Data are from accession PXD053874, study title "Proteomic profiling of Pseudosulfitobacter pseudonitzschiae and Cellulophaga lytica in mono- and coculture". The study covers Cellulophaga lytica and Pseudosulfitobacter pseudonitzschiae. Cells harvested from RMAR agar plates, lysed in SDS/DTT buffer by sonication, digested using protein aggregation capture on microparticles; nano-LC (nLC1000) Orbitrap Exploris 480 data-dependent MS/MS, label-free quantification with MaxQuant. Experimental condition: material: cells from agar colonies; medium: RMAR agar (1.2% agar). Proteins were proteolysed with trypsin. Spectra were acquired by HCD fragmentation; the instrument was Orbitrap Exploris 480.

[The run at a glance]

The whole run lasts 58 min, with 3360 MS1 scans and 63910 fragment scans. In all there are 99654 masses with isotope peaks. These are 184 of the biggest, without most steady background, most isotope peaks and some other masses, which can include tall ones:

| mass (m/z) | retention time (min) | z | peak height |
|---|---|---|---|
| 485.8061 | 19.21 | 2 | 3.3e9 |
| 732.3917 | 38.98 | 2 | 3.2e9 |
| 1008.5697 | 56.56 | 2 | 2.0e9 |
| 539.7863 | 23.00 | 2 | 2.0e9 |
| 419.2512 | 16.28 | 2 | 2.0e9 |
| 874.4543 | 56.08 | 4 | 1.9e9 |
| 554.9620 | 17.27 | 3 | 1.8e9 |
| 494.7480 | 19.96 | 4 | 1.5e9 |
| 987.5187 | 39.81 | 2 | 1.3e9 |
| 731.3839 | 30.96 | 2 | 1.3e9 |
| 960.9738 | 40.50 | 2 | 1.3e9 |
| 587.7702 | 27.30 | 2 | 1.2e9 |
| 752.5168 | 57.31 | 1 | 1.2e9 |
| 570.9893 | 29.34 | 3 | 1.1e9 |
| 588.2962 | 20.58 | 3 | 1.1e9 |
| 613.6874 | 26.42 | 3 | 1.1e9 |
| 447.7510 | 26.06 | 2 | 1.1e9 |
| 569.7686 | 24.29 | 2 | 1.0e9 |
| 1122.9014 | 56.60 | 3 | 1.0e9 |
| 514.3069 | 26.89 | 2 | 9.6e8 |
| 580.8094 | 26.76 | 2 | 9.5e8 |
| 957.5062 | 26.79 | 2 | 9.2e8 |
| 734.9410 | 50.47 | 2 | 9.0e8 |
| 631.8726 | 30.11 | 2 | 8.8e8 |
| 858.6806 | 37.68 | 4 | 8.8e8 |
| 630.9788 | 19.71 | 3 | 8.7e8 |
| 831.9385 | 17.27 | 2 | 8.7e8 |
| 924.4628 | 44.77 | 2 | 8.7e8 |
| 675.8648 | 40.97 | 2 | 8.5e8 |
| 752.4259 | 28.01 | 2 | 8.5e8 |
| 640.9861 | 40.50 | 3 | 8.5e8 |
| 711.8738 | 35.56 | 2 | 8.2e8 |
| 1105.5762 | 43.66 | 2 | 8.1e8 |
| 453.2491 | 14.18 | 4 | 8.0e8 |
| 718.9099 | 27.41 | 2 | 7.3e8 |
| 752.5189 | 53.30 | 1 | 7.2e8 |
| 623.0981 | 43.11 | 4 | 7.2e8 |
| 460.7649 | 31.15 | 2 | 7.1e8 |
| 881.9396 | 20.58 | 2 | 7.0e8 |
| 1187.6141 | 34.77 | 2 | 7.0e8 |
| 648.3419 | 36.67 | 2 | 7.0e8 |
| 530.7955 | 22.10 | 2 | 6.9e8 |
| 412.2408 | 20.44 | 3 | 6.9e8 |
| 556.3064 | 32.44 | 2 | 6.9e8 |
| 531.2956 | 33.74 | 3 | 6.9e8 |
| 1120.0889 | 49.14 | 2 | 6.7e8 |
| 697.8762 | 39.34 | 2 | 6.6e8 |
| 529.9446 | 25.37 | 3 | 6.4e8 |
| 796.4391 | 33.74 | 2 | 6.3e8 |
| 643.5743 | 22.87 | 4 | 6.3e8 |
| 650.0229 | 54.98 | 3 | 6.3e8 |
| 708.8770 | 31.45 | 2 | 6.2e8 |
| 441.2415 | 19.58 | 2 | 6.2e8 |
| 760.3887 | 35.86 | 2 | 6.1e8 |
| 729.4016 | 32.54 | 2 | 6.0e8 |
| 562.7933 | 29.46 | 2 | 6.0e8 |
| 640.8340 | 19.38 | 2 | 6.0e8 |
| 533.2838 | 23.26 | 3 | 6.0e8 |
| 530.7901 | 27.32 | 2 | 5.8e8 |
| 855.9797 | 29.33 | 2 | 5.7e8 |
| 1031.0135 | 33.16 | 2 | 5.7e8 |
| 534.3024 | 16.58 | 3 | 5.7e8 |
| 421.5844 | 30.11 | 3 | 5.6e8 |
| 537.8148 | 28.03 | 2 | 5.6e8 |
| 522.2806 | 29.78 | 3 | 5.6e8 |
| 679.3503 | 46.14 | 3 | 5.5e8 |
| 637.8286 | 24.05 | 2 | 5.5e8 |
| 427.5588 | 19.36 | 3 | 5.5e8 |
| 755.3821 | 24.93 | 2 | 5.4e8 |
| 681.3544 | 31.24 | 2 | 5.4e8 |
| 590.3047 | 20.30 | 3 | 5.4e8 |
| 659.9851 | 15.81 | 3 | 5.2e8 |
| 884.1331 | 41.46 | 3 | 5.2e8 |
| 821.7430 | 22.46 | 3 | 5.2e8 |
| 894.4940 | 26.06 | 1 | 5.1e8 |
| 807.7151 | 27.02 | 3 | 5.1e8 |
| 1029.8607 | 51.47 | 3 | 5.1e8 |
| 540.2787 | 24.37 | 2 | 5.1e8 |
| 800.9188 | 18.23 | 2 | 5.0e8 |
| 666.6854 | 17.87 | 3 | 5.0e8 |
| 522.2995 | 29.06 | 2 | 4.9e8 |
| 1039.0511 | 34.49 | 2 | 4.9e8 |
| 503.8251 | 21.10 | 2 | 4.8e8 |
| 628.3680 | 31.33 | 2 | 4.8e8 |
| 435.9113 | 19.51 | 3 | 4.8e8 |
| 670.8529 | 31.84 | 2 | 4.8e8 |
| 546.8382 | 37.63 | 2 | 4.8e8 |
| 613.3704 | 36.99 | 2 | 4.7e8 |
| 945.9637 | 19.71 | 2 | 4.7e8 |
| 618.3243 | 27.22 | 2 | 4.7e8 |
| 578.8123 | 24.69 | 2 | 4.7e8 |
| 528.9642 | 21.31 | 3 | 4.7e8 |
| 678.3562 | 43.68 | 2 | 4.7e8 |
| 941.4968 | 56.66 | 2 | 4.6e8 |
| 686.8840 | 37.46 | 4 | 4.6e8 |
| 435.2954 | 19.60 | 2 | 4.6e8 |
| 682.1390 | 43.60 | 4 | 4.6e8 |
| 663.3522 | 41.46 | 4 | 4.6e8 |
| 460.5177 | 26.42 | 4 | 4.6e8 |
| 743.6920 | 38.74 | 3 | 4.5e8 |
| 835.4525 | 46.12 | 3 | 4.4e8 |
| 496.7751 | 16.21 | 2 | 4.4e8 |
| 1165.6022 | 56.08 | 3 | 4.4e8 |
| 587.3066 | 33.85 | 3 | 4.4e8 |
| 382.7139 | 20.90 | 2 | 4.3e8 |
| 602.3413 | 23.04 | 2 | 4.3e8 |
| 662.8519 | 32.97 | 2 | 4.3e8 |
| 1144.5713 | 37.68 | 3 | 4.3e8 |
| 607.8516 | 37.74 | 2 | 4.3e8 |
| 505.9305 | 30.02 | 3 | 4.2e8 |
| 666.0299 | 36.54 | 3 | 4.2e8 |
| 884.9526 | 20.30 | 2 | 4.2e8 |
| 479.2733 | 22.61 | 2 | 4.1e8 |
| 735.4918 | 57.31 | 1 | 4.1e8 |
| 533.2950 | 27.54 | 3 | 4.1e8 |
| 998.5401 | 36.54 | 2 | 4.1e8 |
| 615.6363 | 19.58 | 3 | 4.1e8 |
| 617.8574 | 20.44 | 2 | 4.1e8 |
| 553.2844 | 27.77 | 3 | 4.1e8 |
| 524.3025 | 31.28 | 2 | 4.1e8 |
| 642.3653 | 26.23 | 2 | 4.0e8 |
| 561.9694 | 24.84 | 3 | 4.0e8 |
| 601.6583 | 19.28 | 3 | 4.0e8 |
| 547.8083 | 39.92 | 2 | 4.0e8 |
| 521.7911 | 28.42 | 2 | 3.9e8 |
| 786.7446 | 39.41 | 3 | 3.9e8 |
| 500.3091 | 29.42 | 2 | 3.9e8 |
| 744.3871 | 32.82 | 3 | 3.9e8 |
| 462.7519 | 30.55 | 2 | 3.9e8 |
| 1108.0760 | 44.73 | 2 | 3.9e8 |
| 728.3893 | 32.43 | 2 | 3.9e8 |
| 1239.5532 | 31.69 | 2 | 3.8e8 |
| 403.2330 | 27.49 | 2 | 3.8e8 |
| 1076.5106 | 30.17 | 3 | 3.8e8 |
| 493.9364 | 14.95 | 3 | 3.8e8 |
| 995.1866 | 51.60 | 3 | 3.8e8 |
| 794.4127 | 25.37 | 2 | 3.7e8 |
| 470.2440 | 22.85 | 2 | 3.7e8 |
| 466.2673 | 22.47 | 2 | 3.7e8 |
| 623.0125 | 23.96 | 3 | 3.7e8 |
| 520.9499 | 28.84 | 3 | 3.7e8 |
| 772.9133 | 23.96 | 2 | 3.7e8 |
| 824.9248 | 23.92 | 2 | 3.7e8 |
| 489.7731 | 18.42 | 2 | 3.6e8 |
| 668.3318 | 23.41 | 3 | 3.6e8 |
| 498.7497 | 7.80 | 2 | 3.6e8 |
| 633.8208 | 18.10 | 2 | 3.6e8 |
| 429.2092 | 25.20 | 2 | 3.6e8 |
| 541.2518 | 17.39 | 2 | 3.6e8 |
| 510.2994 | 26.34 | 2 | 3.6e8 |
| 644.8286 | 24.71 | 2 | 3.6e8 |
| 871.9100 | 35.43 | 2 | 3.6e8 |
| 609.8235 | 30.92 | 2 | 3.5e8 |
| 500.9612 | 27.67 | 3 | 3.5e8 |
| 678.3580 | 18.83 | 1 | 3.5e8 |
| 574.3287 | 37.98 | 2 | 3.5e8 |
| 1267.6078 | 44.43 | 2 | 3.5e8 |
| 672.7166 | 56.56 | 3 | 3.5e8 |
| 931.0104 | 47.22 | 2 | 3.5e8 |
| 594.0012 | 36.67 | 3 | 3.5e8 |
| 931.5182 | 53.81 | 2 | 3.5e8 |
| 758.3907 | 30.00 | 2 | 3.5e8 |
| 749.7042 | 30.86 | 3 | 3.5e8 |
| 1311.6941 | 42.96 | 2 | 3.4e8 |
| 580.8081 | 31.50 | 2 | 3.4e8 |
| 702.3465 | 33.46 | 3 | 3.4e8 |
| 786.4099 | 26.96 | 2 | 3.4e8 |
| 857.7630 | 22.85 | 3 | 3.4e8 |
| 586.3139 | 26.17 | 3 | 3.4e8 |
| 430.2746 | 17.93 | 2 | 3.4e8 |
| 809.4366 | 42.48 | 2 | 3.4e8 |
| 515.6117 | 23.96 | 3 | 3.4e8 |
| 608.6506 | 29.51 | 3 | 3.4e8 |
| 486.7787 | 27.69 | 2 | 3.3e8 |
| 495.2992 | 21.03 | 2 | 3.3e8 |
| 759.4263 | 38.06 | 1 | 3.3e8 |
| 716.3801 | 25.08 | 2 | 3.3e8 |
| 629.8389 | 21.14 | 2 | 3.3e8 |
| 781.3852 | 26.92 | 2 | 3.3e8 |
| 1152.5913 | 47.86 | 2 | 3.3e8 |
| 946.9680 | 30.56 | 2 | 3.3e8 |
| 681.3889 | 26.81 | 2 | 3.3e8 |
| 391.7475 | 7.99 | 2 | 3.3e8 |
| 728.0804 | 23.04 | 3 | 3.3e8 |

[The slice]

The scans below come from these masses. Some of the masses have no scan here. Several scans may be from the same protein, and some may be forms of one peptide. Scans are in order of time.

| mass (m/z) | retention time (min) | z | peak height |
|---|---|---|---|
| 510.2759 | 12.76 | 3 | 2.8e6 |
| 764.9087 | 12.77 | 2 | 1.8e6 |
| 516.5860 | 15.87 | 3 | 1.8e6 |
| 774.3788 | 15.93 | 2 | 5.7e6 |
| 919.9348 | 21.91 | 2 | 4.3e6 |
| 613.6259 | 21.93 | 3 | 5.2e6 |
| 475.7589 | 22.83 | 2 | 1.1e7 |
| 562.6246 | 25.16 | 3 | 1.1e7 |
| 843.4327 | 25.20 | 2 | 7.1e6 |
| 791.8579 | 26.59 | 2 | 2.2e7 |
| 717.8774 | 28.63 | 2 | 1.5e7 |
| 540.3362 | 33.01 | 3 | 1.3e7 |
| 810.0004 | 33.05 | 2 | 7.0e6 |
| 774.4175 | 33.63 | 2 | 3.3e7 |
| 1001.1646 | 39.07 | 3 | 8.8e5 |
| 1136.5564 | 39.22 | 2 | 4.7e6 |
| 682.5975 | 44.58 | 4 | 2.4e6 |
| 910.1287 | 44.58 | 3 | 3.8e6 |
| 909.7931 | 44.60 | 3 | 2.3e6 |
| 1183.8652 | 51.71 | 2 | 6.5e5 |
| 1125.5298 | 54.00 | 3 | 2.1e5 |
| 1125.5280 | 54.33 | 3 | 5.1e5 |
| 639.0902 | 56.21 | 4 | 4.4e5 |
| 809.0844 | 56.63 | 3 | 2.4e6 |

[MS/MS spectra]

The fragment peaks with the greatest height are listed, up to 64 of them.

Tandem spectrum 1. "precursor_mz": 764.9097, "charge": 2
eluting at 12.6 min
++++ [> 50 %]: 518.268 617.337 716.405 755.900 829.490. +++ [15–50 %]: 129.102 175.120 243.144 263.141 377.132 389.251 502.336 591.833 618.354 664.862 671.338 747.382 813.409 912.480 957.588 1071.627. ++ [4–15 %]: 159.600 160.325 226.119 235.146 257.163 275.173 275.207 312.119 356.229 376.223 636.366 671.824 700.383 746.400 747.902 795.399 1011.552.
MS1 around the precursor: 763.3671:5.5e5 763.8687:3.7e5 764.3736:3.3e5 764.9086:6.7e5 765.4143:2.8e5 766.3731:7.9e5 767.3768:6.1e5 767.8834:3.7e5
Annotation: 175.120 -> y1 +R | 518.268 -> y5 | 617.337 -> y6 +V | 716.405 -> y7 +V | 829.490 -> y8 +L | 957.588 -> y9 +K | 1071.627 -> y10 +N | 664.862 -> y12++ +EQ | 700.383 -> y13++ +A | 813.409 -> b7 | 912.480 -> b8 +V | 1011.552 -> b9 +V | 591.833 -> y11-NH3++ | 312.119 -> b3-H2O | 795.399 -> b7-H2O | 755.900 -> p-H2O++ | 243.144 -> int(NK) | 356.229 -> int(NKL)
Best hit: EAEQNKLVVGSQAR, 99%
From: Urocanate hydratase (hutU, F0RD00)

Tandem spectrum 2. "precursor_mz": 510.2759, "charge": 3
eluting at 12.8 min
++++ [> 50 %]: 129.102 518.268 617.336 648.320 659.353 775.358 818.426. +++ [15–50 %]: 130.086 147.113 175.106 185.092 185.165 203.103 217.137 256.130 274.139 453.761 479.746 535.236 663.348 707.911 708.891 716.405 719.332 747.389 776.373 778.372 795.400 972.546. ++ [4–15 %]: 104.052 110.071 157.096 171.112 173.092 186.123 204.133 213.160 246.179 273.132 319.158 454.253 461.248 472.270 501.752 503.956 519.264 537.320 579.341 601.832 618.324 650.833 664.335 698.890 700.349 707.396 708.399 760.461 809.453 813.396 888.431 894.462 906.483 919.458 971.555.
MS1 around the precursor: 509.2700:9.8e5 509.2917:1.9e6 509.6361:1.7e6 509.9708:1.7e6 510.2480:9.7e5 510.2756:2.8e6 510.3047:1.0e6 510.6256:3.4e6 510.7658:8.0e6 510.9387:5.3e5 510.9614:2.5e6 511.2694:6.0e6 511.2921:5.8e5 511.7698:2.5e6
Same neutral mass as scan 1, in a different charge state and at about the same time. The peaks in common include scan 1's y5, y6 and y7.
Annotation: 461.248 -> y4 | 518.268 -> y5 +G | 617.336 -> y6 +V | 716.405 -> y7 +V | 795.400 -> b7-H2O | 894.462 -> b8-H2O | 173.092 -> a2
Best hit: EAEQNKLVVGSQAR, 90%
From: Urocanate hydratase (hutU, F0RD00)
Probable second peptide in the scan: TTAVLSEDGK [z=2] - 147.113 -> y1 | 203.103 -> b2 | 204.133 -> y2 | 274.139 -> b3 | 535.236 -> y5 | 648.320 -> y6 | 747.389 -> y7 | 818.426 -> y8

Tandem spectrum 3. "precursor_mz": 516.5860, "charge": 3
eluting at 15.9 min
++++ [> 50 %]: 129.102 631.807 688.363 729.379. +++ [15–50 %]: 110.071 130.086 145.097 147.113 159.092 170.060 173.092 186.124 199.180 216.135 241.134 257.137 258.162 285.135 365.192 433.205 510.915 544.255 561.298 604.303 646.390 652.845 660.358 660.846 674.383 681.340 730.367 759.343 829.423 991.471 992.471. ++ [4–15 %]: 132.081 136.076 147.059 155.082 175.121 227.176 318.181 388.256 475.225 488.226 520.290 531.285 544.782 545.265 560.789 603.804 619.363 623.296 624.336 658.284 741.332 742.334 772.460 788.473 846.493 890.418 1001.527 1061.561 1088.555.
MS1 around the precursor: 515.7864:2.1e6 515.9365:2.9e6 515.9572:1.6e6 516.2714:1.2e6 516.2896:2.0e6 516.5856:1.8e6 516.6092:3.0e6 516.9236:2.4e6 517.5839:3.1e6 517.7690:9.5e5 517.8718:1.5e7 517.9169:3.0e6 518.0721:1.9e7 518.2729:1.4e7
Annotation: 147.113 -> y1 +K | 388.256 -> y3 +LQ | 729.379 -> y6 +PED | 365.192 -> y6++ | 1001.527 -> y9 +SGK | 1088.555 -> y10 +S | 544.782 -> y10++ | 631.807 -> y11++ +C[+71.0371] | 681.340 -> y12++ +V | 129.102 -> y1-H2O | 130.086 -> y1-NH3 | 623.296 -> y11-NH3++ | 258.162 -> a2 | 510.915 -> p-NH3+++ | 159.092 -> Imm-W
Best hit: WVC[+71.0371]SSGKPEDLQK, 90%
From: Urocanate hydratase (hutU, F0RD00)

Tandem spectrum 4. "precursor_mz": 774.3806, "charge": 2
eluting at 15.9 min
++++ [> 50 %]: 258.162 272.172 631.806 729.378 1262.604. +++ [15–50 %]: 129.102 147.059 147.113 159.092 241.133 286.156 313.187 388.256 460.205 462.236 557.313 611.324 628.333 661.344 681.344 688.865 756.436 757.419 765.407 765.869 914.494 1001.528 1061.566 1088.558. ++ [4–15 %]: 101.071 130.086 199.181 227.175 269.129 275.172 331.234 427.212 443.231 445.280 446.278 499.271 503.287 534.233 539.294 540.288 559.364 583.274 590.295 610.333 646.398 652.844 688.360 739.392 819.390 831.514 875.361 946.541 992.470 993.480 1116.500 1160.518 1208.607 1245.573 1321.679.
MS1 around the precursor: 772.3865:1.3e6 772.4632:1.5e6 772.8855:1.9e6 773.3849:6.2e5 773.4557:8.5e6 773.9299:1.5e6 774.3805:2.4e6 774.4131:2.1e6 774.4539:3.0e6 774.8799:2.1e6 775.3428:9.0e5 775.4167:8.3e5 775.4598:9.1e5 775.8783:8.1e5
The same neutral mass as scan 3, at another charge and at about the same time. Shared peaks include that scan's y1, y3, y6, y9, y10, y11++ and y12++.
Annotation: 147.113 -> y1 +K | 275.172 -> y2 +Q | 388.256 -> y3 +L | 503.287 -> y4 +D | 729.378 -> y6 +PE | 914.494 -> y8 +GK | 1001.528 -> y9 +S | 1088.558 -> y10 +S | 1262.604 -> y11 +C[+71.0371] | 631.806 -> y11++ | 681.344 -> y12++ +V | 286.156 -> b2 +WV | 460.205 -> b3 +C[+71.0371] | 819.390 -> b7 | 1160.518 -> b10 +PED | 129.102 -> y1-H2O | 130.086 -> y1-NH3 | 1245.573 -> y11-NH3 | 258.162 -> a2 | 765.869 -> p-NH3++ | 583.274 -> int(PEDLQ) | 101.071 -> Imm-Q | 159.092 -> Imm-W
Best hit: WVC[+71.0371]SSGKPEDLQK, 90%
From: Urocanate hydratase (hutU, F0RD00)

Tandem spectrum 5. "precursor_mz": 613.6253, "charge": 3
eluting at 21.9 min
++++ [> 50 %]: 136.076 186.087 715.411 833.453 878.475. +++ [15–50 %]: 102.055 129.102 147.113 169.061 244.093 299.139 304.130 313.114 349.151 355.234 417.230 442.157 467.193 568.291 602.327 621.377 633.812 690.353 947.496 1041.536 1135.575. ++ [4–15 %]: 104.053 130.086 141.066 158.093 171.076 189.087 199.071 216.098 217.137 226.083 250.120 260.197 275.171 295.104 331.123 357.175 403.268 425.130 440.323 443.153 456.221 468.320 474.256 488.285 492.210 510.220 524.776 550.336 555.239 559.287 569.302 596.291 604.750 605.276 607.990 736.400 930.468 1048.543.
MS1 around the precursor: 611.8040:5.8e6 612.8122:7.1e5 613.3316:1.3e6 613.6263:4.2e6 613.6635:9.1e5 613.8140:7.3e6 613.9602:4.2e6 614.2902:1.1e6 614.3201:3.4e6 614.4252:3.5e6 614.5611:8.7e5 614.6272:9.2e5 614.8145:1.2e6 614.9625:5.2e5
Annotation: 147.113 -> y1 +K | 275.171 -> y2 +Q | 403.268 -> y3 +K | 550.336 -> y4 +F | 621.377 -> y5 +A | 736.400 -> y6 +D | 833.453 -> y7 +P | 417.230 -> y7++ | 947.496 -> y8 +N | 474.256 -> y8++ | 1048.543 -> y9 +T | 524.776 -> y9++ | 1135.575 -> y10 +S | 568.291 -> y10++ | 633.812 -> y11++ +M | 690.353 -> y12++ +L | 331.123 -> b3 +ESN | 129.102 -> y1-H2O | 130.086 -> y1-NH3 | 930.468 -> y8-NH3 | 559.287 -> y10-H2O++ | 199.071 -> b2-H2O | 313.114 -> b3-H2O | 442.157 -> b4-H2O | 555.239 -> b5-H2O | 102.055 -> a1 | 189.087 -> a2 | 357.175 -> int(NEL) | 104.053 -> Imm-M
Best hit: ESNELMSTNPDAFKQK, 99%
From: Urocanate hydratase (hutU, F0RD00)
Probable second peptide in the scan: ANYYLNNNIK [z=2] - 186.087 -> b2 | 260.197 -> y2 | 349.151 -> b3 | 488.285 -> y4 | 602.327 -> y5 | 715.411 -> y6 | 878.475 -> y7 | 1041.536 -> y8

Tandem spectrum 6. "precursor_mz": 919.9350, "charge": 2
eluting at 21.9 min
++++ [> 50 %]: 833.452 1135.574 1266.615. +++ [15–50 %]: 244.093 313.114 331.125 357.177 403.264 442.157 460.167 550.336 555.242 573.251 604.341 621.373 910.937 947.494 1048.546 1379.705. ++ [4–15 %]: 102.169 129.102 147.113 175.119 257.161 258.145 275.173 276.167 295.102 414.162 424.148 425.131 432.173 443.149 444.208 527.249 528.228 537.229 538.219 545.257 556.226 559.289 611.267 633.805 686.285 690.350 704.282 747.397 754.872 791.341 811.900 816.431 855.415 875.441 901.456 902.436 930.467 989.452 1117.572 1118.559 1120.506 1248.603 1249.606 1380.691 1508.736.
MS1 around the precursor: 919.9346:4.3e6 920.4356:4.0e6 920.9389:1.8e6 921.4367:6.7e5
Same neutral mass as scan 5, at another charge and at about the same time. The peaks in common include scan 5's y4, y5, y7, y8, y9, y10, y11++ and y12++.
Annotation: 147.113 -> y1 +K | 275.173 -> y2 +Q | 403.264 -> y3 +K | 550.336 -> y4 +F | 621.373 -> y5 +A | 833.452 -> y7 +PD | 947.494 -> y8 +N | 1048.546 -> y9 +T | 1135.574 -> y10 +S | 1266.615 -> y11 +M | 633.805 -> y11++ | 1379.705 -> y12 +L | 690.350 -> y12++ | 1508.736 -> y13 +E | 754.872 -> y13++ | 811.900 -> y14++ +N | 855.415 -> y15++ +S | 331.125 -> b3 +ESN | 460.167 -> b4 +E | 573.251 -> b5 +L | 704.282 -> b6 +M | 129.102 -> y1-H2O | 257.161 -> y2-H2O | 258.145 -> y2-NH3 | 604.341 -> y5-NH3 | 816.431 -> y7-NH3 | 930.467 -> y8-NH3 | 1117.572 -> y10-H2O | 1118.559 -> y10-NH3 | 559.289 -> y10-H2O++ | 1248.603 -> y11-H2O | 1249.606 -> y11-NH3 | 313.114 -> b3-H2O | 442.157 -> b4-H2O | 443.149 -> b4-NH3 | 555.242 -> b5-H2O | 556.226 -> b5-NH3 | 686.285 -> b6-H2O | 432.173 -> a4 | 545.257 -> a5 | 910.937 -> p-H2O++ | 244.093 -> int(NE) | 357.177 -> int(NEL) | 444.208 -> int(SNEL)
Best hit: ESNELMSTNPDAFKQK, 99%
From: Urocanate hydratase (hutU, F0RD00)

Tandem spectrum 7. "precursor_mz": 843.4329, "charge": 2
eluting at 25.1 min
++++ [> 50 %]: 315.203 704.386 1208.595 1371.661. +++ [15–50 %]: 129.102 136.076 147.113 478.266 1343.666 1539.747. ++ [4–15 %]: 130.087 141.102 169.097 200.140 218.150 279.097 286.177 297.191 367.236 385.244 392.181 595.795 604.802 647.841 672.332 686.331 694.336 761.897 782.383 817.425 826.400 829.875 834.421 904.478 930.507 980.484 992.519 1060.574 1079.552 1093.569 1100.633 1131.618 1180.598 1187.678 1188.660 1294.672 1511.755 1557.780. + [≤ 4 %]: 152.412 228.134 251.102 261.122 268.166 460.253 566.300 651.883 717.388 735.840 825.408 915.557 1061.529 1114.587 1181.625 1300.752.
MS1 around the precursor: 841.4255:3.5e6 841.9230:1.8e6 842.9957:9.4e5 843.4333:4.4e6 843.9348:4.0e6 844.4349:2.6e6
Annotation: 147.113 -> y1 +K | 218.150 -> y2 +A | 315.203 -> y3 +P | 478.266 -> y4 +Y | 694.336 -> y6 +SE | 904.478 -> y8 +PI | 1060.574 -> y9 +R | 1131.618 -> y10 +A | 1294.672 -> y11 +Y | 647.841 -> y11++ | 704.386 -> y12++ +I | 761.897 -> y13++ +D | 279.097 -> b2 +YD | 392.181 -> b3 +I | 782.383 -> b6 +YAR | 992.519 -> b8 +PI | 1079.552 -> b9 +S | 1208.595 -> b10 +E | 604.802 -> b10++ | 1371.661 -> b11 +Y | 686.331 -> b11++ | 1539.747 -> b13 +PA | 129.102 -> y1-H2O | 130.087 -> y1-NH3 | 200.140 -> y2-H2O | 297.191 -> y3-H2O | 460.253 -> y4-H2O | 1114.587 -> y10-NH3 | 595.795 -> b10-H2O++ | 251.102 -> a2 | 1180.598 -> a10 | 1343.666 -> a11 | 1511.755 -> a13 | 834.421 -> p-H2O++ | 141.102 -> int(PA-CO) | 169.097 -> int(PA) | 261.122 -> int(YP) | 136.076 -> Imm-Y
Best hit: YDIYARPISEYPAK, 99%
From: Urocanate hydratase (hutU, F0RD00)
Probable second peptide in the scan: AITVISNAETPTKVLK [z=2] - 286.177 -> b3 | 385.244 -> b4 | 1100.633 -> y10 | 1300.752 -> y12

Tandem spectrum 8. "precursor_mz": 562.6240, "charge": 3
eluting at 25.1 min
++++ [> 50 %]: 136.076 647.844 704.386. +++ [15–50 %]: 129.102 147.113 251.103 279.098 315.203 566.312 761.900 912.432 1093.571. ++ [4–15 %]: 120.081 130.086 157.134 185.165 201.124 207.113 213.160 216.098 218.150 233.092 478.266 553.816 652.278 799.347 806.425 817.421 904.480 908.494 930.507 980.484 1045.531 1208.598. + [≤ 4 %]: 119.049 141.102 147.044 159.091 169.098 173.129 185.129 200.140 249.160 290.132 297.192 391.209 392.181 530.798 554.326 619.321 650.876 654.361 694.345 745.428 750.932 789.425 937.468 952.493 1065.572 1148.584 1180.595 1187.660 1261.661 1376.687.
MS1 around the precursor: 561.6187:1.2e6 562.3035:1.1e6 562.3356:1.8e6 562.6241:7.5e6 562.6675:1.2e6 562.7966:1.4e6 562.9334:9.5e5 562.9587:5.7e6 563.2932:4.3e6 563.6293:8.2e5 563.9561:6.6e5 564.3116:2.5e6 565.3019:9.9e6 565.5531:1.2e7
The same neutral mass as scan 7, at another charge and at about the same time. Recurring here: that scan's y2, y3, y4, y6, y8, y11++, y12++ and y13++.
Annotation: 147.113 -> y1 +K | 218.150 -> y2 +A | 315.203 -> y3 +P | 478.266 -> y4 +Y | 694.345 -> y6 +SE | 904.480 -> y8 +PI | 530.798 -> y9++ +R | 566.312 -> y10++ +A | 647.844 -> y11++ +Y | 704.386 -> y12++ +I | 761.900 -> y13++ +D | 279.098 -> b2 +YD | 392.181 -> b3 +I | 1208.598 -> b10 | 129.102 -> y1-H2O | 130.086 -> y1-NH3 | 200.140 -> y2-H2O | 201.124 -> y2-NH3 | 297.192 -> y3-H2O | 251.103 -> a2 | 1180.595 -> a10 | 141.102 -> int(PA-CO) | 169.098 -> int(PA) | 391.209 -> int(YAR) | 136.076 -> Imm-Y
Best hit: YDIYARPISEYPAK, 99%
From: Urocanate hydratase (hutU, F0RD00)

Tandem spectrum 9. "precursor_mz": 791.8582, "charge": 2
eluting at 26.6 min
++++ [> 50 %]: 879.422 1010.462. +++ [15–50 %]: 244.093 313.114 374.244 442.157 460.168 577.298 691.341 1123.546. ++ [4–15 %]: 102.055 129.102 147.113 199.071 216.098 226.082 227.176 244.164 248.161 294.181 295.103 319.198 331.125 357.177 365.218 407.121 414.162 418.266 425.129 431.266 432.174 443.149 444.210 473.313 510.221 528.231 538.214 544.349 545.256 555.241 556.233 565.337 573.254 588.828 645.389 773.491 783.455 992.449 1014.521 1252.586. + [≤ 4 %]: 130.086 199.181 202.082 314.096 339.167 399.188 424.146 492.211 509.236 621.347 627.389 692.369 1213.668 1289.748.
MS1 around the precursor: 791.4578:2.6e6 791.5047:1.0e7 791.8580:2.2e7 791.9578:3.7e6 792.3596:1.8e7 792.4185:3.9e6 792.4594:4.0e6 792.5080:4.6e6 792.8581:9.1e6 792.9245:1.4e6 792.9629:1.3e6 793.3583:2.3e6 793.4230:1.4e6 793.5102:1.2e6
Compared with scan 5, the neutral mass is about 256.15 Da lighter. Recurring here: scan 5's b3 and y1. Moved by the same mass: scan 5's y4 to 294.181 (y2 here), y5 to 365.218 (y3 here), y7 to 577.298 (y5 here), y8 to 691.341 (y6 here), y10 to 879.422 (y8 here).
Annotation: 147.113 -> y1 +K | 294.181 -> y2 +F | 365.218 -> y3 +A | 577.298 -> y5 +PD | 691.341 -> y6 +N | 879.422 -> y8 +ST | 1010.462 -> y9 +M | 1123.546 -> y10 +L | 1252.586 -> y11 +E | 331.125 -> b3 +ESN | 460.168 -> b4 +E | 573.254 -> b5 +L | 129.102 -> y1-H2O | 130.086 -> y1-NH3 | 992.449 -> y9-H2O | 199.071 -> b2-H2O | 313.114 -> b3-H2O | 314.096 -> b3-NH3 | 442.157 -> b4-H2O | 555.241 -> b5-H2O | 102.055 -> a1 | 432.174 -> a4 | 545.256 -> a5 | 202.082 -> int(SN) | 216.098 -> int(TN) | 226.082 -> int(NE-H2O) | 244.093 -> int(NE) | 339.167 -> int(NEL-H2O) | 357.177 -> int(NEL) | 444.210 -> int(SNEL)
Best hit: ESNELMSTNPDAFK, 99%
From: Urocanate hydratase (hutU, F0RD00)

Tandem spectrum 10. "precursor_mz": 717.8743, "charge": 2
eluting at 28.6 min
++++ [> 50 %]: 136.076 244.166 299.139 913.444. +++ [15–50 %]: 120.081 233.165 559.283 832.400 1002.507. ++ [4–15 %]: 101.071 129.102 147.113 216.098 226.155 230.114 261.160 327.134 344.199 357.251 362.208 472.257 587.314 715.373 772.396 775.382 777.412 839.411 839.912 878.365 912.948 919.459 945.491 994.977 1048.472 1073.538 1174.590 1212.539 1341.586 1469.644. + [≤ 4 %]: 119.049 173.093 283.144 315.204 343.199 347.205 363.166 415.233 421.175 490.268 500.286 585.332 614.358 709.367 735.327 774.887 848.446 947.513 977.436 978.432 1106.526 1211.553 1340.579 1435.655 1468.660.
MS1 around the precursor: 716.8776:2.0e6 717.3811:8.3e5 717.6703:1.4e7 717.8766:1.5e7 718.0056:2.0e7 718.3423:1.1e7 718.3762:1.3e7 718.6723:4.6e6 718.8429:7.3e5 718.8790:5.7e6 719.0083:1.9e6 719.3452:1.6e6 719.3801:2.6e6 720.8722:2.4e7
Annotation: 147.113 -> y1 +K | 244.166 -> y2 +P | 500.286 -> y5 +GAQ | 587.314 -> y6 +S | 775.382 -> y8 +GM | 832.400 -> y9 +G | 945.491 -> y10 +L | 1002.507 -> y11 +G | 1073.538 -> y12 +A | 1174.590 -> y13 +T | 261.160 -> b2 +FL | 362.208 -> b3 +T | 490.268 -> b5 +AG | 129.102 -> y1-H2O | 226.155 -> y2-H2O | 344.199 -> b3-H2O | 415.233 -> b4-H2O | 472.257 -> b5-H2O | 233.165 -> a2 | 709.367 -> p-NH3++ | 216.098 -> int(SGA) | 230.114 -> int(TAG) | 343.199 -> int(LTAG) | 101.071 -> Imm-Q | 120.081 -> Imm-F
Best hit: FLTAGLGGMSGAQPK, 98%
From: Urocanate hydratase (hutU, F0RD00)

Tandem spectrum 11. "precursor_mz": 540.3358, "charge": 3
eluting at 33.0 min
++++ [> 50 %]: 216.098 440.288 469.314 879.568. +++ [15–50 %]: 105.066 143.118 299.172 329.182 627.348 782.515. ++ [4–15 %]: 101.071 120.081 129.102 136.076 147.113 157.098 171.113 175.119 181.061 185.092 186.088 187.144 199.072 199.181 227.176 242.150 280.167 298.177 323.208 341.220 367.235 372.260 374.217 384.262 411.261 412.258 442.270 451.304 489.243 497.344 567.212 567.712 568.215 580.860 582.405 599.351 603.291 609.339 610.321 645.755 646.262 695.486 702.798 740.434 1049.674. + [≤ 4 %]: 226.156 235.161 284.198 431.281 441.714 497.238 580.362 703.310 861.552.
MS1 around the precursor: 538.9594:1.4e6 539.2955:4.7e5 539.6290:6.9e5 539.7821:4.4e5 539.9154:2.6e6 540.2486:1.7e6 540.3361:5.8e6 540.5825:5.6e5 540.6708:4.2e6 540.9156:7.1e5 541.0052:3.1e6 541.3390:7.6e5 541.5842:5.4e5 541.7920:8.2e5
Annotation: 147.113 -> y1 +K | 372.260 -> y3 +PK | 469.314 -> y4 +P | 235.161 -> y4++ | 582.405 -> y5 +L | 695.486 -> y6 +L | 782.515 -> y7 +S | 879.568 -> y8 +P | 440.288 -> y8++ | 1049.674 -> y10 +GI | 216.098 -> b2 +SQ | 329.182 -> b3 +I | 442.270 -> b4 +L | 627.348 -> b6 +QG | 740.434 -> b7 +I | 129.102 -> y1-H2O | 451.304 -> y4-H2O | 861.552 -> y8-H2O | 431.281 -> y8-H2O++ | 580.362 -> y11-H2O++ | 580.860 -> y11-NH3++ | 199.072 -> b2-NH3 | 609.339 -> b6-H2O | 610.321 -> b6-NH3 | 599.351 -> a6 | 143.118 -> int(GI-CO) | 157.098 -> int(PS-CO) | 171.113 -> int(GI) | 185.092 -> int(PS) | 186.088 -> int(QG) | 199.181 -> int(IL-CO) | 226.156 -> int(PK) | 227.176 -> int(IL) | 242.150 -> int(QI) | 280.167 -> int(IPS-H2O) | 298.177 -> int(IPS) | 299.172 -> int(LQG) | 323.208 -> int(PPK) | 411.261 -> int(IPSL) | 412.258 -> int(ILQG) | 101.071 -> Imm-Q
Best hit: SQILQGIPSLLPPKK, 99%
From: Urocanate hydratase (hutU, F0RD00)

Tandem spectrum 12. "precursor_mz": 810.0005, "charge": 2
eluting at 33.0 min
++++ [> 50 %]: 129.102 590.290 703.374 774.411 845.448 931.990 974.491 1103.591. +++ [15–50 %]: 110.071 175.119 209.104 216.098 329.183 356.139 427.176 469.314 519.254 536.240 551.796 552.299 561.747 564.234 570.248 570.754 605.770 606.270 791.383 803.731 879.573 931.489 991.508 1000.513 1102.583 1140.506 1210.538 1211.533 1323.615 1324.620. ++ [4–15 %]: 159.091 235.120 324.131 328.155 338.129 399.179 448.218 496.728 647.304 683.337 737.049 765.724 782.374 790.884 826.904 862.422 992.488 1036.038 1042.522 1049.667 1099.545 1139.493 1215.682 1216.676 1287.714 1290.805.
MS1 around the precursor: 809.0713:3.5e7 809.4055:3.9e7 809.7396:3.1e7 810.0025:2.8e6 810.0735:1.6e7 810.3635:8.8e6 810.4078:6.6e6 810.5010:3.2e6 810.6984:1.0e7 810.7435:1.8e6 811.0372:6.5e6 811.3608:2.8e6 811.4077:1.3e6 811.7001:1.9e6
The same neutral mass as scan 11, in a different charge state and at about the same time. Shared peaks include that scan's b2, b3, y4, y8 and y10.
Annotation: 469.314 -> y4 | 879.573 -> y8 | 1049.667 -> y10 +GI | 1290.805 -> y12 +LQ | 216.098 -> b2 +SQ | 329.183 -> b3 +I | 129.102 -> y1-H2O
Best hit: SQILQGIPSLLPPKK, 90%
From: Urocanate hydratase (hutU, F0RD00)
Probable second peptide in the scan: MSHAHPTFTEAIKEAALAATGDR [z=3] - 175.119 -> y1 | 356.139 -> b3 | 427.176 -> b4 | 448.218 -> y4 | 519.254 -> y5 | 564.234 -> b5 | 590.290 -> y6 | 703.374 -> y7 | 774.411 -> y8 | 845.448 -> y9 | 974.491 -> y10 | 1102.583 -> y11 | 1139.493 -> b10 | 1210.538 -> b11 | 1323.615 -> b12

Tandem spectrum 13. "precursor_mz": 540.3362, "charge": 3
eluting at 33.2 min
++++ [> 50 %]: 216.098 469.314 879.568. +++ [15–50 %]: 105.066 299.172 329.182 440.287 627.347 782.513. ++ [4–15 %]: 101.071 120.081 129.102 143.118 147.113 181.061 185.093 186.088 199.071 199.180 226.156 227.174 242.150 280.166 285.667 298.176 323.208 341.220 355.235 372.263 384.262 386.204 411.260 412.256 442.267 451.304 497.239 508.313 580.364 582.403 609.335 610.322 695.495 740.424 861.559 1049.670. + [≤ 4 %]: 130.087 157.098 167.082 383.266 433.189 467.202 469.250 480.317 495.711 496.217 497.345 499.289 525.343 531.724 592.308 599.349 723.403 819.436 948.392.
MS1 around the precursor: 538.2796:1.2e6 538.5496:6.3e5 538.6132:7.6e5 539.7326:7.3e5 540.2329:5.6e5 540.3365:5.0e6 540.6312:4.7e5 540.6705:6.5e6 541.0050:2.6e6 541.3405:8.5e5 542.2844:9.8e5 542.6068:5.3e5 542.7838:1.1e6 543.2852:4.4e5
Same neutral mass as scan 12, at another charge and at about the same time. Shared peaks include scan 12's b2, b3, y4, y8 and y10.
Annotation: 147.113 -> y1 +K | 372.263 -> y3 +PK | 469.314 -> y4 +P | 582.403 -> y5 +L | 782.513 -> y7 +SL | 879.568 -> y8 +P | 440.287 -> y8++ | 1049.670 -> y10 +GI | 525.343 -> y10++ | 216.098 -> b2 +SQ | 329.182 -> b3 +I | 442.267 -> b4 +L | 627.347 -> b6 +QG | 740.424 -> b7 +I | 129.102 -> y1-H2O | 130.087 -> y1-NH3 | 355.235 -> y3-NH3 | 451.304 -> y4-H2O | 861.559 -> y8-H2O | 580.364 -> y11-H2O++ | 199.071 -> b2-NH3 | 609.335 -> b6-H2O | 610.322 -> b6-NH3 | 723.403 -> b7-NH3 | 599.349 -> a6 | 157.098 -> int(PS-CO) | 167.082 -> int(PS-H2O) | 185.093 -> int(PS) | 186.088 -> int(QG) | 199.180 -> int(IL-CO) | 226.156 -> int(PK) | 227.174 -> int(IL) | 242.150 -> int(QI) | 280.166 -> int(IPS-H2O) | 298.176 -> int(IPS) | 299.172 -> int(LQG) | 323.208 -> int(PPK) | 411.260 -> int(IPSL) | 412.256 -> int(ILQG) | 508.313 -> int(PSLLP) | 101.071 -> Imm-Q
Best hit: SQILQGIPSLLPPKK, 99%
From: Urocanate hydratase (hutU, F0RD00)

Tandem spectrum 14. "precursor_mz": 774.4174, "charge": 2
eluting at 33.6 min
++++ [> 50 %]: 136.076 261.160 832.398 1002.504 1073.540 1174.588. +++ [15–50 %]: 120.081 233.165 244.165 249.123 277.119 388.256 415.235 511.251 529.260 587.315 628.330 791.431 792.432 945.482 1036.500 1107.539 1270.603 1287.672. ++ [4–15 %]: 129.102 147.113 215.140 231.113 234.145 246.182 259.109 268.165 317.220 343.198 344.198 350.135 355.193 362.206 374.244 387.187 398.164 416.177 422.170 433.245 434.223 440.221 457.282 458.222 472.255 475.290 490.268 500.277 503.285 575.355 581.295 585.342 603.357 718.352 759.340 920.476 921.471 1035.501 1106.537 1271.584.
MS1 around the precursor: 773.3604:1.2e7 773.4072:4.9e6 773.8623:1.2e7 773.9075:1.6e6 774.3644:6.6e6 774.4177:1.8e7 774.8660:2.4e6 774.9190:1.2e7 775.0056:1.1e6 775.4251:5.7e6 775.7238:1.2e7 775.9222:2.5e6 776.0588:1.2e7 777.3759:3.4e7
Compared with scan 10, this peptide measures about 113.09 Da heavier. The peaks in common include that scan's y1, y2, y6, y9, y10, y11, y12 and y13. Shifted by that mass: scan 10's b2 to 374.244 (b3 here), b3 to 475.290 (b4 here).
Annotation: 147.113 -> y1 +K | 244.165 -> y2 +P | 587.315 -> y6 | 718.352 -> y7 +M | 832.398 -> y9 +GG | 945.482 -> y10 +L | 1002.504 -> y11 +G | 1073.540 -> y12 +A | 1174.588 -> y13 +T | 1287.672 -> y14 +L | 261.160 -> b2 +IF | 374.244 -> b3 +L | 475.290 -> b4 +T | 129.102 -> y1-H2O | 355.193 -> y3-NH3 | 457.282 -> b4-H2O | 585.342 -> b6-H2O | 233.165 -> a2 | 215.140 -> int(LT) | 343.198 -> int(LTAG) | 344.198 -> int(FLT-H2O) | 362.206 -> int(FLT) | 433.245 -> int(FLTA) | 120.081 -> Imm-F
Best hit: IFLTAGLGGMSGAQPK, 99%
From: Urocanate hydratase (hutU, F0RD00)
Probable second peptide in the scan: EFYADEPLFAESK [z=2] - 234.145 -> y2 | 277.119 -> b2 | 434.223 -> y4 | 581.295 -> y5 | 791.431 -> y7 | 920.476 -> y8 | 1035.501 -> y9 | 1106.537 -> y10

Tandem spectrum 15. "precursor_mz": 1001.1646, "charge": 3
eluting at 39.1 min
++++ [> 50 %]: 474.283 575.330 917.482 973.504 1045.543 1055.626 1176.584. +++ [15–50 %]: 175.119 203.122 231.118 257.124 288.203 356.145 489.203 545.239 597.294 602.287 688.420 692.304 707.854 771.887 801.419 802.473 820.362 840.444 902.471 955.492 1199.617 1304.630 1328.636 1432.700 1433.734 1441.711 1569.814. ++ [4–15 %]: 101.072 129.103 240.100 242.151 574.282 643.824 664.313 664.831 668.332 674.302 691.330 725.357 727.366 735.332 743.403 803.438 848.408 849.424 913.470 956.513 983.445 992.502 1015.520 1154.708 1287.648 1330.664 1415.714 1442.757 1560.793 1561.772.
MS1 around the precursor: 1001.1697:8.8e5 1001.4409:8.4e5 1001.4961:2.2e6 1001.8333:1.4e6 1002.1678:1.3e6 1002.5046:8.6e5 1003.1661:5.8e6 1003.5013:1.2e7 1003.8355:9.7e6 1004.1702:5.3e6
Annotation: 175.119 -> y1 +R | 288.203 -> y2 +I | 474.283 -> y3 +W | 575.330 -> y4 +T | 688.420 -> y5 +I | 917.482 -> y7 +DN | 1045.543 -> y8 +Q | 1176.584 -> y9 +M | 1304.630 -> y10 +Q | 1432.700 -> y11 +Q | 231.118 -> b2 +VM | 489.203 -> b4 +EE | 602.287 -> b5 +I | 801.419 -> b7 +KA | 902.471 -> b8 +T | 973.504 -> b9 +A | 1328.636 -> b12 +PEE | 664.831 -> b12++ | 1441.711 -> b13 +I | 849.424 -> b15++ +QQ | 643.824 -> y10-H2O++ | 707.854 -> y11-H2O++ | 771.887 -> y12-H2O++ | 955.492 -> b9-H2O | 203.122 -> a2 | 242.151 -> int(IQ) | 257.124 -> int(QQ) | 356.145 -> int(PEE) | 101.072 -> Imm-Q
Best hit: VMEEIKATAPEEIQQQMQDNITWIR, 98%
From: Urocanate hydratase (hutU, F0RD00)

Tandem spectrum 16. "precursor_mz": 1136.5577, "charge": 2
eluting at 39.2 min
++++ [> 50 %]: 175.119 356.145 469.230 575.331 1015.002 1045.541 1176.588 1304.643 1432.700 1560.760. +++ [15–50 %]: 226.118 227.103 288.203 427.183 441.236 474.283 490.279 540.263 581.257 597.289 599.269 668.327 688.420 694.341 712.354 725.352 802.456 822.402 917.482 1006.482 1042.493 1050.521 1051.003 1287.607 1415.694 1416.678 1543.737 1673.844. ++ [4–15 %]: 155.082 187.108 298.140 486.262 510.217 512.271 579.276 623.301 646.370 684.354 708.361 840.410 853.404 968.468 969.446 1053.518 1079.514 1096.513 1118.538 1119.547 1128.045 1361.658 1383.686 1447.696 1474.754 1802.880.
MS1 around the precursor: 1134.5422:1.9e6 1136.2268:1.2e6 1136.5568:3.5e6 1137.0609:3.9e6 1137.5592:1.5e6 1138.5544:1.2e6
Relative to scan 15, the neutral mass is about 729.37 Da lighter. Shared peaks include scan 15's y3, y4, y5, y7, y8, y9, y10 and y11. Moved by the same mass: that scan's b12 to 599.269 (b6 here), b13 to 712.354 (b7 here).
Annotation: 175.119 -> y1 +R | 288.203 -> y2 +I | 474.283 -> y3 +W | 575.331 -> y4 +T | 688.420 -> y5 +I | 802.456 -> y6 +N | 917.482 -> y7 +D | 1045.541 -> y8 +Q | 1176.588 -> y9 +M | 1304.643 -> y10 +Q | 1432.700 -> y11 +Q | 1560.760 -> y12 +Q | 1673.844 -> y13 +I | 1802.880 -> y14 +E | 1015.002 -> y16++ +PE | 1050.521 -> y17++ +A | 599.269 -> b6 | 712.354 -> b7 +I | 840.410 -> b8 +Q | 968.468 -> b9 +Q | 1287.607 -> y10-NH3 | 1543.737 -> y12-NH3 | 1006.482 -> y16-NH3++ | 155.082 -> b2-H2O | 226.118 -> b3-H2O | 581.257 -> b6-H2O | 694.341 -> b7-H2O | 822.402 -> b8-H2O | 684.354 -> a7 | 1128.045 -> p-NH3++ | 227.103 -> int(PE) | 298.140 -> int(APE) | 356.145 -> int(PEE) | 427.183 -> int(APEE) | 469.230 -> int(PEEI) | 597.289 -> int(PEEIQ) | 725.352 -> int(PEEIQQ)
Best hit: ATAPEEIQQQMQDNITWIR, 99%
From: Urocanate hydratase (hutU, F0RD00)

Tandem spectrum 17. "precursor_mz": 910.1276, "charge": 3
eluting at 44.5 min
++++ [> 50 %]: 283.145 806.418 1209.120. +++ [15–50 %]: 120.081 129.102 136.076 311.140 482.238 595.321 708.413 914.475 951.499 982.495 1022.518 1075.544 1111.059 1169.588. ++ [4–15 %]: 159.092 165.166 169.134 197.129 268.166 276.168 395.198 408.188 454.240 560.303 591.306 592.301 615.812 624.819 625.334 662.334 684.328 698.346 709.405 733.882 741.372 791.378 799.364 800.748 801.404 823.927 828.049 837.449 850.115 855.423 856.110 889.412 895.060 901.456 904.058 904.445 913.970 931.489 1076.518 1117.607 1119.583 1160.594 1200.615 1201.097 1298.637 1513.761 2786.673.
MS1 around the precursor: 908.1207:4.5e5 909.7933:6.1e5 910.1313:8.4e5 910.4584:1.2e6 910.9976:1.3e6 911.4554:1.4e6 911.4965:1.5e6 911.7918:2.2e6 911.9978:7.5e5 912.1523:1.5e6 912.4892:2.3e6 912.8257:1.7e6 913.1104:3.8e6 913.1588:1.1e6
Annotation: 395.198 -> y3 +YGR | 482.238 -> y4 +S | 595.321 -> y5 +L | 708.413 -> y6 +L | 837.449 -> y7 +E | 951.499 -> y8 +N | 1022.518 -> y9 +A | 1169.588 -> y10 +F | 1298.637 -> y11 +E | 1513.761 -> y13 +SK | 913.970 -> y16++ +AEL | 982.495 -> y17++ +H | 1075.544 -> y18++ +W | 1111.059 -> y19++ +A | 1160.594 -> y20++ +V | 1209.120 -> y21++ +P | 806.418 -> y21+++ | 311.140 -> b2 +YF | 408.188 -> b3 +P | 1200.615 -> y21-NH3++ | 283.145 -> a2 | 169.134 -> int(PV-CO) | 197.129 -> int(PV) | 268.166 -> int(PVA) | 591.306 -> int(PVAWH) | 120.081 -> Imm-F | 136.076 -> Imm-Y | 159.092 -> Imm-W | 914.475 -> y16++ isotope
Best hit: YFPVAWHAELSKEFANELLSYGR isolated at M+1, 99%
From: Urocanate hydratase (hutU, F0RD00)

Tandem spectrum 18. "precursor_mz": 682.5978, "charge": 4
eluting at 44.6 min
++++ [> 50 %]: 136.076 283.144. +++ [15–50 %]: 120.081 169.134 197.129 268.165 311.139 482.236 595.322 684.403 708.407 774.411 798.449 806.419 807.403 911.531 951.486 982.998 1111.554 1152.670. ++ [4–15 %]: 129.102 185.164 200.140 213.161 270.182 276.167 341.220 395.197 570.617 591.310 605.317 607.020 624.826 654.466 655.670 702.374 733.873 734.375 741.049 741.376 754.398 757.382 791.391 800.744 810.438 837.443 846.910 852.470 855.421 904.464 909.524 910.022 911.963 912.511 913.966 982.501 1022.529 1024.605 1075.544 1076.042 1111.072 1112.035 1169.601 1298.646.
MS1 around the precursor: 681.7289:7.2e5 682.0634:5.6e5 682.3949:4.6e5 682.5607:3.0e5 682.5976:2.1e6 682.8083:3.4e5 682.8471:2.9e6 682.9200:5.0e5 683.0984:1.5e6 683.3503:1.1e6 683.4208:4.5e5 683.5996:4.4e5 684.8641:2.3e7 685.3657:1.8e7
Annotation: 395.197 -> y3 +YGR | 482.236 -> y4 +S | 595.322 -> y5 +L | 708.407 -> y6 +L | 837.443 -> y7 +E | 951.486 -> y8 +N | 1022.529 -> y9 +A | 1169.601 -> y10 +F | 1298.646 -> y11 +E | 757.382 -> y13++ +SK | 913.966 -> y16++ +AEL | 982.501 -> y17++ +H | 1075.544 -> y18++ +W | 1111.072 -> y19++ +A | 741.049 -> y19+++ | 806.419 -> y21+++ +PV | 855.421 -> y22+++ +F | 311.139 -> b2 +YF | 283.144 -> a2 | 169.134 -> int(PV-CO) | 197.129 -> int(PV) | 268.165 -> int(PVA) | 120.081 -> Imm-F | 136.076 -> Imm-Y | 982.998 -> y17++ isotope | 1076.042 -> y18++ isotope
Best hit: YFPVAWHAELSKEFANELLSYGR, 99%
From: Urocanate hydratase (hutU, F0RD00)
Probable second peptide in the scan: VLGAILNPADLLR [z=2] - 213.161 -> b2 | 270.182 -> b3 | 341.220 -> b4 | 684.403 -> y6 | 798.449 -> y7 | 911.531 -> y8 | 1152.670 -> y11

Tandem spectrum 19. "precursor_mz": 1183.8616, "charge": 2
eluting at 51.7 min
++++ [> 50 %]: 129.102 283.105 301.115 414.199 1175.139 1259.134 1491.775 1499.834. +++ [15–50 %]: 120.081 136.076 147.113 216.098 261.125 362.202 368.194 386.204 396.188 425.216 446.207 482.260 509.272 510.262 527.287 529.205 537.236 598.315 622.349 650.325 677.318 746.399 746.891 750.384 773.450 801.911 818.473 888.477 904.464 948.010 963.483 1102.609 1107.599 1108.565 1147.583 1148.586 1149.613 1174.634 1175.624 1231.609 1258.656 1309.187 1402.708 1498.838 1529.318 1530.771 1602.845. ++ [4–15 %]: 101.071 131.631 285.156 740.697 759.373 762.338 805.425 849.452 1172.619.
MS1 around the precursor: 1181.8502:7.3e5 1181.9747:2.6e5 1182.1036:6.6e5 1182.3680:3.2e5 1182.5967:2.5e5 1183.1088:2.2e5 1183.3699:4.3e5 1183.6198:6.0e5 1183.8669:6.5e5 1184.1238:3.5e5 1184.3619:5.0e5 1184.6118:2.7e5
Annotation: nothing assigned
Best hit: unidentified

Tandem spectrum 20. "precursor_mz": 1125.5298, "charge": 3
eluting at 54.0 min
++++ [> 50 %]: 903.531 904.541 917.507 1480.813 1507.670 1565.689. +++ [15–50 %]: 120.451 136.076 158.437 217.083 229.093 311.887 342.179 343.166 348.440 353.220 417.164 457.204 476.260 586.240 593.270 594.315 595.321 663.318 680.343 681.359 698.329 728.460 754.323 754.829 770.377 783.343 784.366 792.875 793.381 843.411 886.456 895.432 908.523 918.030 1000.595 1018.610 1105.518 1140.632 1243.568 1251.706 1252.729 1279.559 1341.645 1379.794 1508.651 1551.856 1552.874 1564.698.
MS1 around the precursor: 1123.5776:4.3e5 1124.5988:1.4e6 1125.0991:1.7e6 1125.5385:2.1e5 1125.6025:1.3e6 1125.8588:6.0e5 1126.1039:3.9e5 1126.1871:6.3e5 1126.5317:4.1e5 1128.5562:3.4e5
Annotation: 476.260 -> y4 | 680.343 -> y6 +GF | 843.411 -> y7 +Y | 1105.518 -> y9 +FD | 1279.559 -> y10 +C[+71.0371] | 1507.670 -> y12 +PM | 754.323 -> y12++ | 1564.698 -> y13 +G | 229.093 -> b2 +NN | 342.179 -> b3 +I | 457.204 -> b4 +D | 895.432 -> b7 +FKY | 1341.645 -> b11 | 792.875 -> b13++ +QD | 663.318 -> y6-NH3 | 784.366 -> b13-NH3++ | 136.076 -> Imm-Y | 754.829 -> y12++ isotope | 793.381 -> b13++ isotope | 1565.689 -> y13 isotope
Best hit: NNIDFKYPSYVQDILGPMC[+71.0371]FDYGFGPFR, 90%
From: Urocanate hydratase (hutU, F0RD00)

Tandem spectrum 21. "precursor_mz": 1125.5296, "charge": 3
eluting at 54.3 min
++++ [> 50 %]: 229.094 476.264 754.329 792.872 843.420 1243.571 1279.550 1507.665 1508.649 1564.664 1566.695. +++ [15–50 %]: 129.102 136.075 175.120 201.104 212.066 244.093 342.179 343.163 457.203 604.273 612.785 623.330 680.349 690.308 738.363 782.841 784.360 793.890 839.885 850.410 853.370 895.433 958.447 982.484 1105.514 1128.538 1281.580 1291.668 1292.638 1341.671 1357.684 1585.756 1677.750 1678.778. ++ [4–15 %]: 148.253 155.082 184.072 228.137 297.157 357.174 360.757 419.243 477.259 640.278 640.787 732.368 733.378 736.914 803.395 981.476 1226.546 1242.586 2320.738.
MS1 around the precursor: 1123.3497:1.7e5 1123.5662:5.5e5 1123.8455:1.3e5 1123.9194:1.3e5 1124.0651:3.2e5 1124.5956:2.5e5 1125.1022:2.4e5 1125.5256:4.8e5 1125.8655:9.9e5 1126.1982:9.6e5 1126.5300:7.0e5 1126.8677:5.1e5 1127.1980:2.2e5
Same precursor as scan 20 and at about the same time. Shared peaks include that scan's y4, y6, y7, y9, y10, y12, y12++ and y13.
Annotation: 175.120 -> y1 +R | 419.243 -> y3 +PF | 476.264 -> y4 +G | 623.330 -> y5 +F | 680.349 -> y6 +G | 843.420 -> y7 +Y | 958.447 -> y8 +D | 1105.514 -> y9 +F | 1279.550 -> y10 +C[+71.0371] | 640.278 -> y10++ | 1507.665 -> y12 +PM | 754.329 -> y12++ | 1564.664 -> y13 +G | 782.841 -> y13++ | 1677.750 -> y14 +L | 229.094 -> b2 +NN | 342.179 -> b3 +I | 457.203 -> b4 +D | 604.273 -> b5 +F | 732.368 -> b6 +K | 895.433 -> b7 +Y | 1242.586 -> b10 +PSY | 1341.671 -> b11 +V | 792.872 -> b13++ +QD | 212.066 -> b2-NH3 | 612.785 -> b10-H2O++ | 784.360 -> b13-NH3++ | 155.082 -> int(GP) | 228.137 -> int(NI) | 244.093 -> int(QD) | 343.163 -> int(NID) | 690.308 -> int(PSYVQD) | 136.075 -> Imm-Y
Best hit: NNIDFKYPSYVQDILGPMC[+71.0371]FDYGFGPFR, 90%
From: Urocanate hydratase (hutU, F0RD00)

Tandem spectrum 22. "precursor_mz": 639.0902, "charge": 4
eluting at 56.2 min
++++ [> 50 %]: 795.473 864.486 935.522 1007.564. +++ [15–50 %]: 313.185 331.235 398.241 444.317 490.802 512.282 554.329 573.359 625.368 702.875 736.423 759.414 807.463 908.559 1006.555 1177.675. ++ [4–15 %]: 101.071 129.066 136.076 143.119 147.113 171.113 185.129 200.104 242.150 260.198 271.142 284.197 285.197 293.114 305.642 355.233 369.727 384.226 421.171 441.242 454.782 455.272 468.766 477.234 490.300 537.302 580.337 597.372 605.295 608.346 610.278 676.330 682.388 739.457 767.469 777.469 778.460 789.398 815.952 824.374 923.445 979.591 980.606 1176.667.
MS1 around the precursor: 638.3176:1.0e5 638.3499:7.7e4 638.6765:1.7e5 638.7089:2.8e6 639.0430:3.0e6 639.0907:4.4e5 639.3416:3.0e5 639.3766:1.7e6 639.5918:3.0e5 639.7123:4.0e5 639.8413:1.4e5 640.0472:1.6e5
Annotation: 147.113 -> y1 +K | 702.875 -> y12++ | 759.414 -> y13++ +I | 815.952 -> y14++ +L | 610.278 -> b5 | 305.642 -> b5++ | 824.374 -> b7 +VD | 923.445 -> b8 +V | 676.330 -> b12++ | 101.071 -> Imm-Q
Best hit: HTQGWVDVLIDSIDDLVDRTKK, 90%
From: Urocanate hydratase (hutU, F0RD00)
Probable second peptide in the scan: IGIAAQALGIAAGAYELALK [z=3] - 171.113 -> b2 | 260.198 -> y2 | 284.197 -> b3 | 331.235 -> y3 | 355.233 -> b4 | 554.329 -> b6 | 625.368 -> b7 | 736.423 -> y6 | 795.473 -> b9 | 807.463 -> y7 | 864.486 -> y8 | 908.559 -> b10 | 935.522 -> y9 | 1176.667 -> y12

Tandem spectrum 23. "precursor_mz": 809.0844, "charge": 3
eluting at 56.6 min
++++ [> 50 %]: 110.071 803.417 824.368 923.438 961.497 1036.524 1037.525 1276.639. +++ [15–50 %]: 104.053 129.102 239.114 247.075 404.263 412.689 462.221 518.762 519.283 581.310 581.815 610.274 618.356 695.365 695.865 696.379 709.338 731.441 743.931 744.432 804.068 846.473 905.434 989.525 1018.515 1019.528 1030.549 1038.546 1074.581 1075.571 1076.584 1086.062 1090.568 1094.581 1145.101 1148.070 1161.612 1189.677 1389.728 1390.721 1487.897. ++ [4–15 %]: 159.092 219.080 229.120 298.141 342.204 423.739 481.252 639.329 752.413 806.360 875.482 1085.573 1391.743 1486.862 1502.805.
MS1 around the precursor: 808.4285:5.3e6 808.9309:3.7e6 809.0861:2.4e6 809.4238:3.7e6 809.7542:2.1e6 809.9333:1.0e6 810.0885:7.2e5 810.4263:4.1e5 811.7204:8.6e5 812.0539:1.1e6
Relative to scan 22, this peptide measures about 128.10 Da lighter. Shared peaks include that scan's b5, b7 and b8. Moved by the same mass, divided by the ion's charge: that scan's y13++ to 695.365 (y12++ here).
Annotation: 404.263 -> y3 +RTK | 519.283 -> y4 +D | 618.356 -> y5 +V | 731.441 -> y6 +L | 846.473 -> y7 +D | 423.739 -> y7++ | 961.497 -> y8 +D | 481.252 -> y8++ | 1074.581 -> y9 +I | 1161.612 -> y10 +S | 581.310 -> y10++ | 1276.639 -> y11 +D | 1389.728 -> y12 +I | 695.365 -> y12++ | 1502.805 -> y13 +L | 239.114 -> b2 +HT | 610.274 -> b5 +QGW | 709.338 -> b6 +V | 824.368 -> b7 +D | 412.689 -> b7++ | 923.438 -> b8 +V | 462.221 -> b8++ | 1036.524 -> b9 +L | 518.762 -> b9++ | 129.102 -> y1-H2O | 806.360 -> b7-H2O | 905.434 -> b8-H2O | 1018.515 -> b9-H2O | 229.120 -> int(ID) | 342.204 -> int(LID) | 110.071 -> Imm-H | 159.092 -> Imm-W | 581.815 -> y10++ isotope | 695.865 -> y12++ isotope | 1037.525 -> b9 isotope | 1390.721 -> y12 isotope
Best hit: HTQGWVDVLIDSIDDLVDRTK, 99%
From: Urocanate hydratase (hutU, F0RD00)

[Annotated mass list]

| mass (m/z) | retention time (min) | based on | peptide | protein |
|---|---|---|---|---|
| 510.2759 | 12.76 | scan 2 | EAEQNKLVVGSQAR | hutU |
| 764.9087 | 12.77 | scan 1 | EAEQNKLVVGSQAR | hutU |
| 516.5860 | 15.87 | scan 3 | WVC[+71.0371]SSGKPEDLQK | hutU |
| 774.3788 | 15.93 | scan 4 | WVC[+71.0371]SSGKPEDLQK | hutU |
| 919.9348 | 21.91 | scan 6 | ESNELMSTNPDAFKQK | hutU |
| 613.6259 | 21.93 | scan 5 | ESNELMSTNPDAFKQK | hutU |
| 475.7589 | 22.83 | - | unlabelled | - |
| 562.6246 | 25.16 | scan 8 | YDIYARPISEYPAK | hutU |
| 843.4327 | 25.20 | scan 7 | YDIYARPISEYPAK | hutU |
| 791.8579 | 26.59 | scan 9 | ESNELMSTNPDAFK | hutU |
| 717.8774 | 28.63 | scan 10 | FLTAGLGGMSGAQPK | hutU |
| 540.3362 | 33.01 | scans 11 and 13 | SQILQGIPSLLPPKK | hutU |
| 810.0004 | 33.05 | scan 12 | SQILQGIPSLLPPKK | hutU |
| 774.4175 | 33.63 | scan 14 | IFLTAGLGGMSGAQPK | hutU |
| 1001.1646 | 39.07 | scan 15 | VMEEIKATAPEEIQQQMQDNITWIR | hutU |
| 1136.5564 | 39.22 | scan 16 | ATAPEEIQQQMQDNITWIR | hutU |
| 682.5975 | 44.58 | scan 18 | YFPVAWHAELSKEFANELLSYGR | hutU |
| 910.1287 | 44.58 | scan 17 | YFPVAWHAELSKEFANELLSYGR isolated at M+1 | hutU |
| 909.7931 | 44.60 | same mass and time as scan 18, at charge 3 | YFPVAWHAELSKEFANELLSYGR | hutU |
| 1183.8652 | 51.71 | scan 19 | unlabelled | - |
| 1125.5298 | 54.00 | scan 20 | NNIDFKYPSYVQDILGPMC[+71.0371]FDYGFGPFR | hutU |
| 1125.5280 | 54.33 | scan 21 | NNIDFKYPSYVQDILGPMC[+71.0371]FDYGFGPFR | hutU |
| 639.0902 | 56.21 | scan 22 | HTQGWVDVLIDSIDDLVDRTKK | hutU |
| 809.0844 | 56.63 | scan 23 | HTQGWVDVLIDSIDDLVDRTK | hutU |

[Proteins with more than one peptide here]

- Scans 1, 2, 3, 4, 5, 6, 7, 8, 9, 10, 11, 12, 13, 14, 15, 16, 17, 18, 20, 21, 22 and 23: 14 peptides of Urocanate hydratase (hutU, F0RD00). These scans cover residues 5-19, 50-72, 82-95, 243-258, 281-302, 358-373, 417-457 and 465-503 of its 667 residues.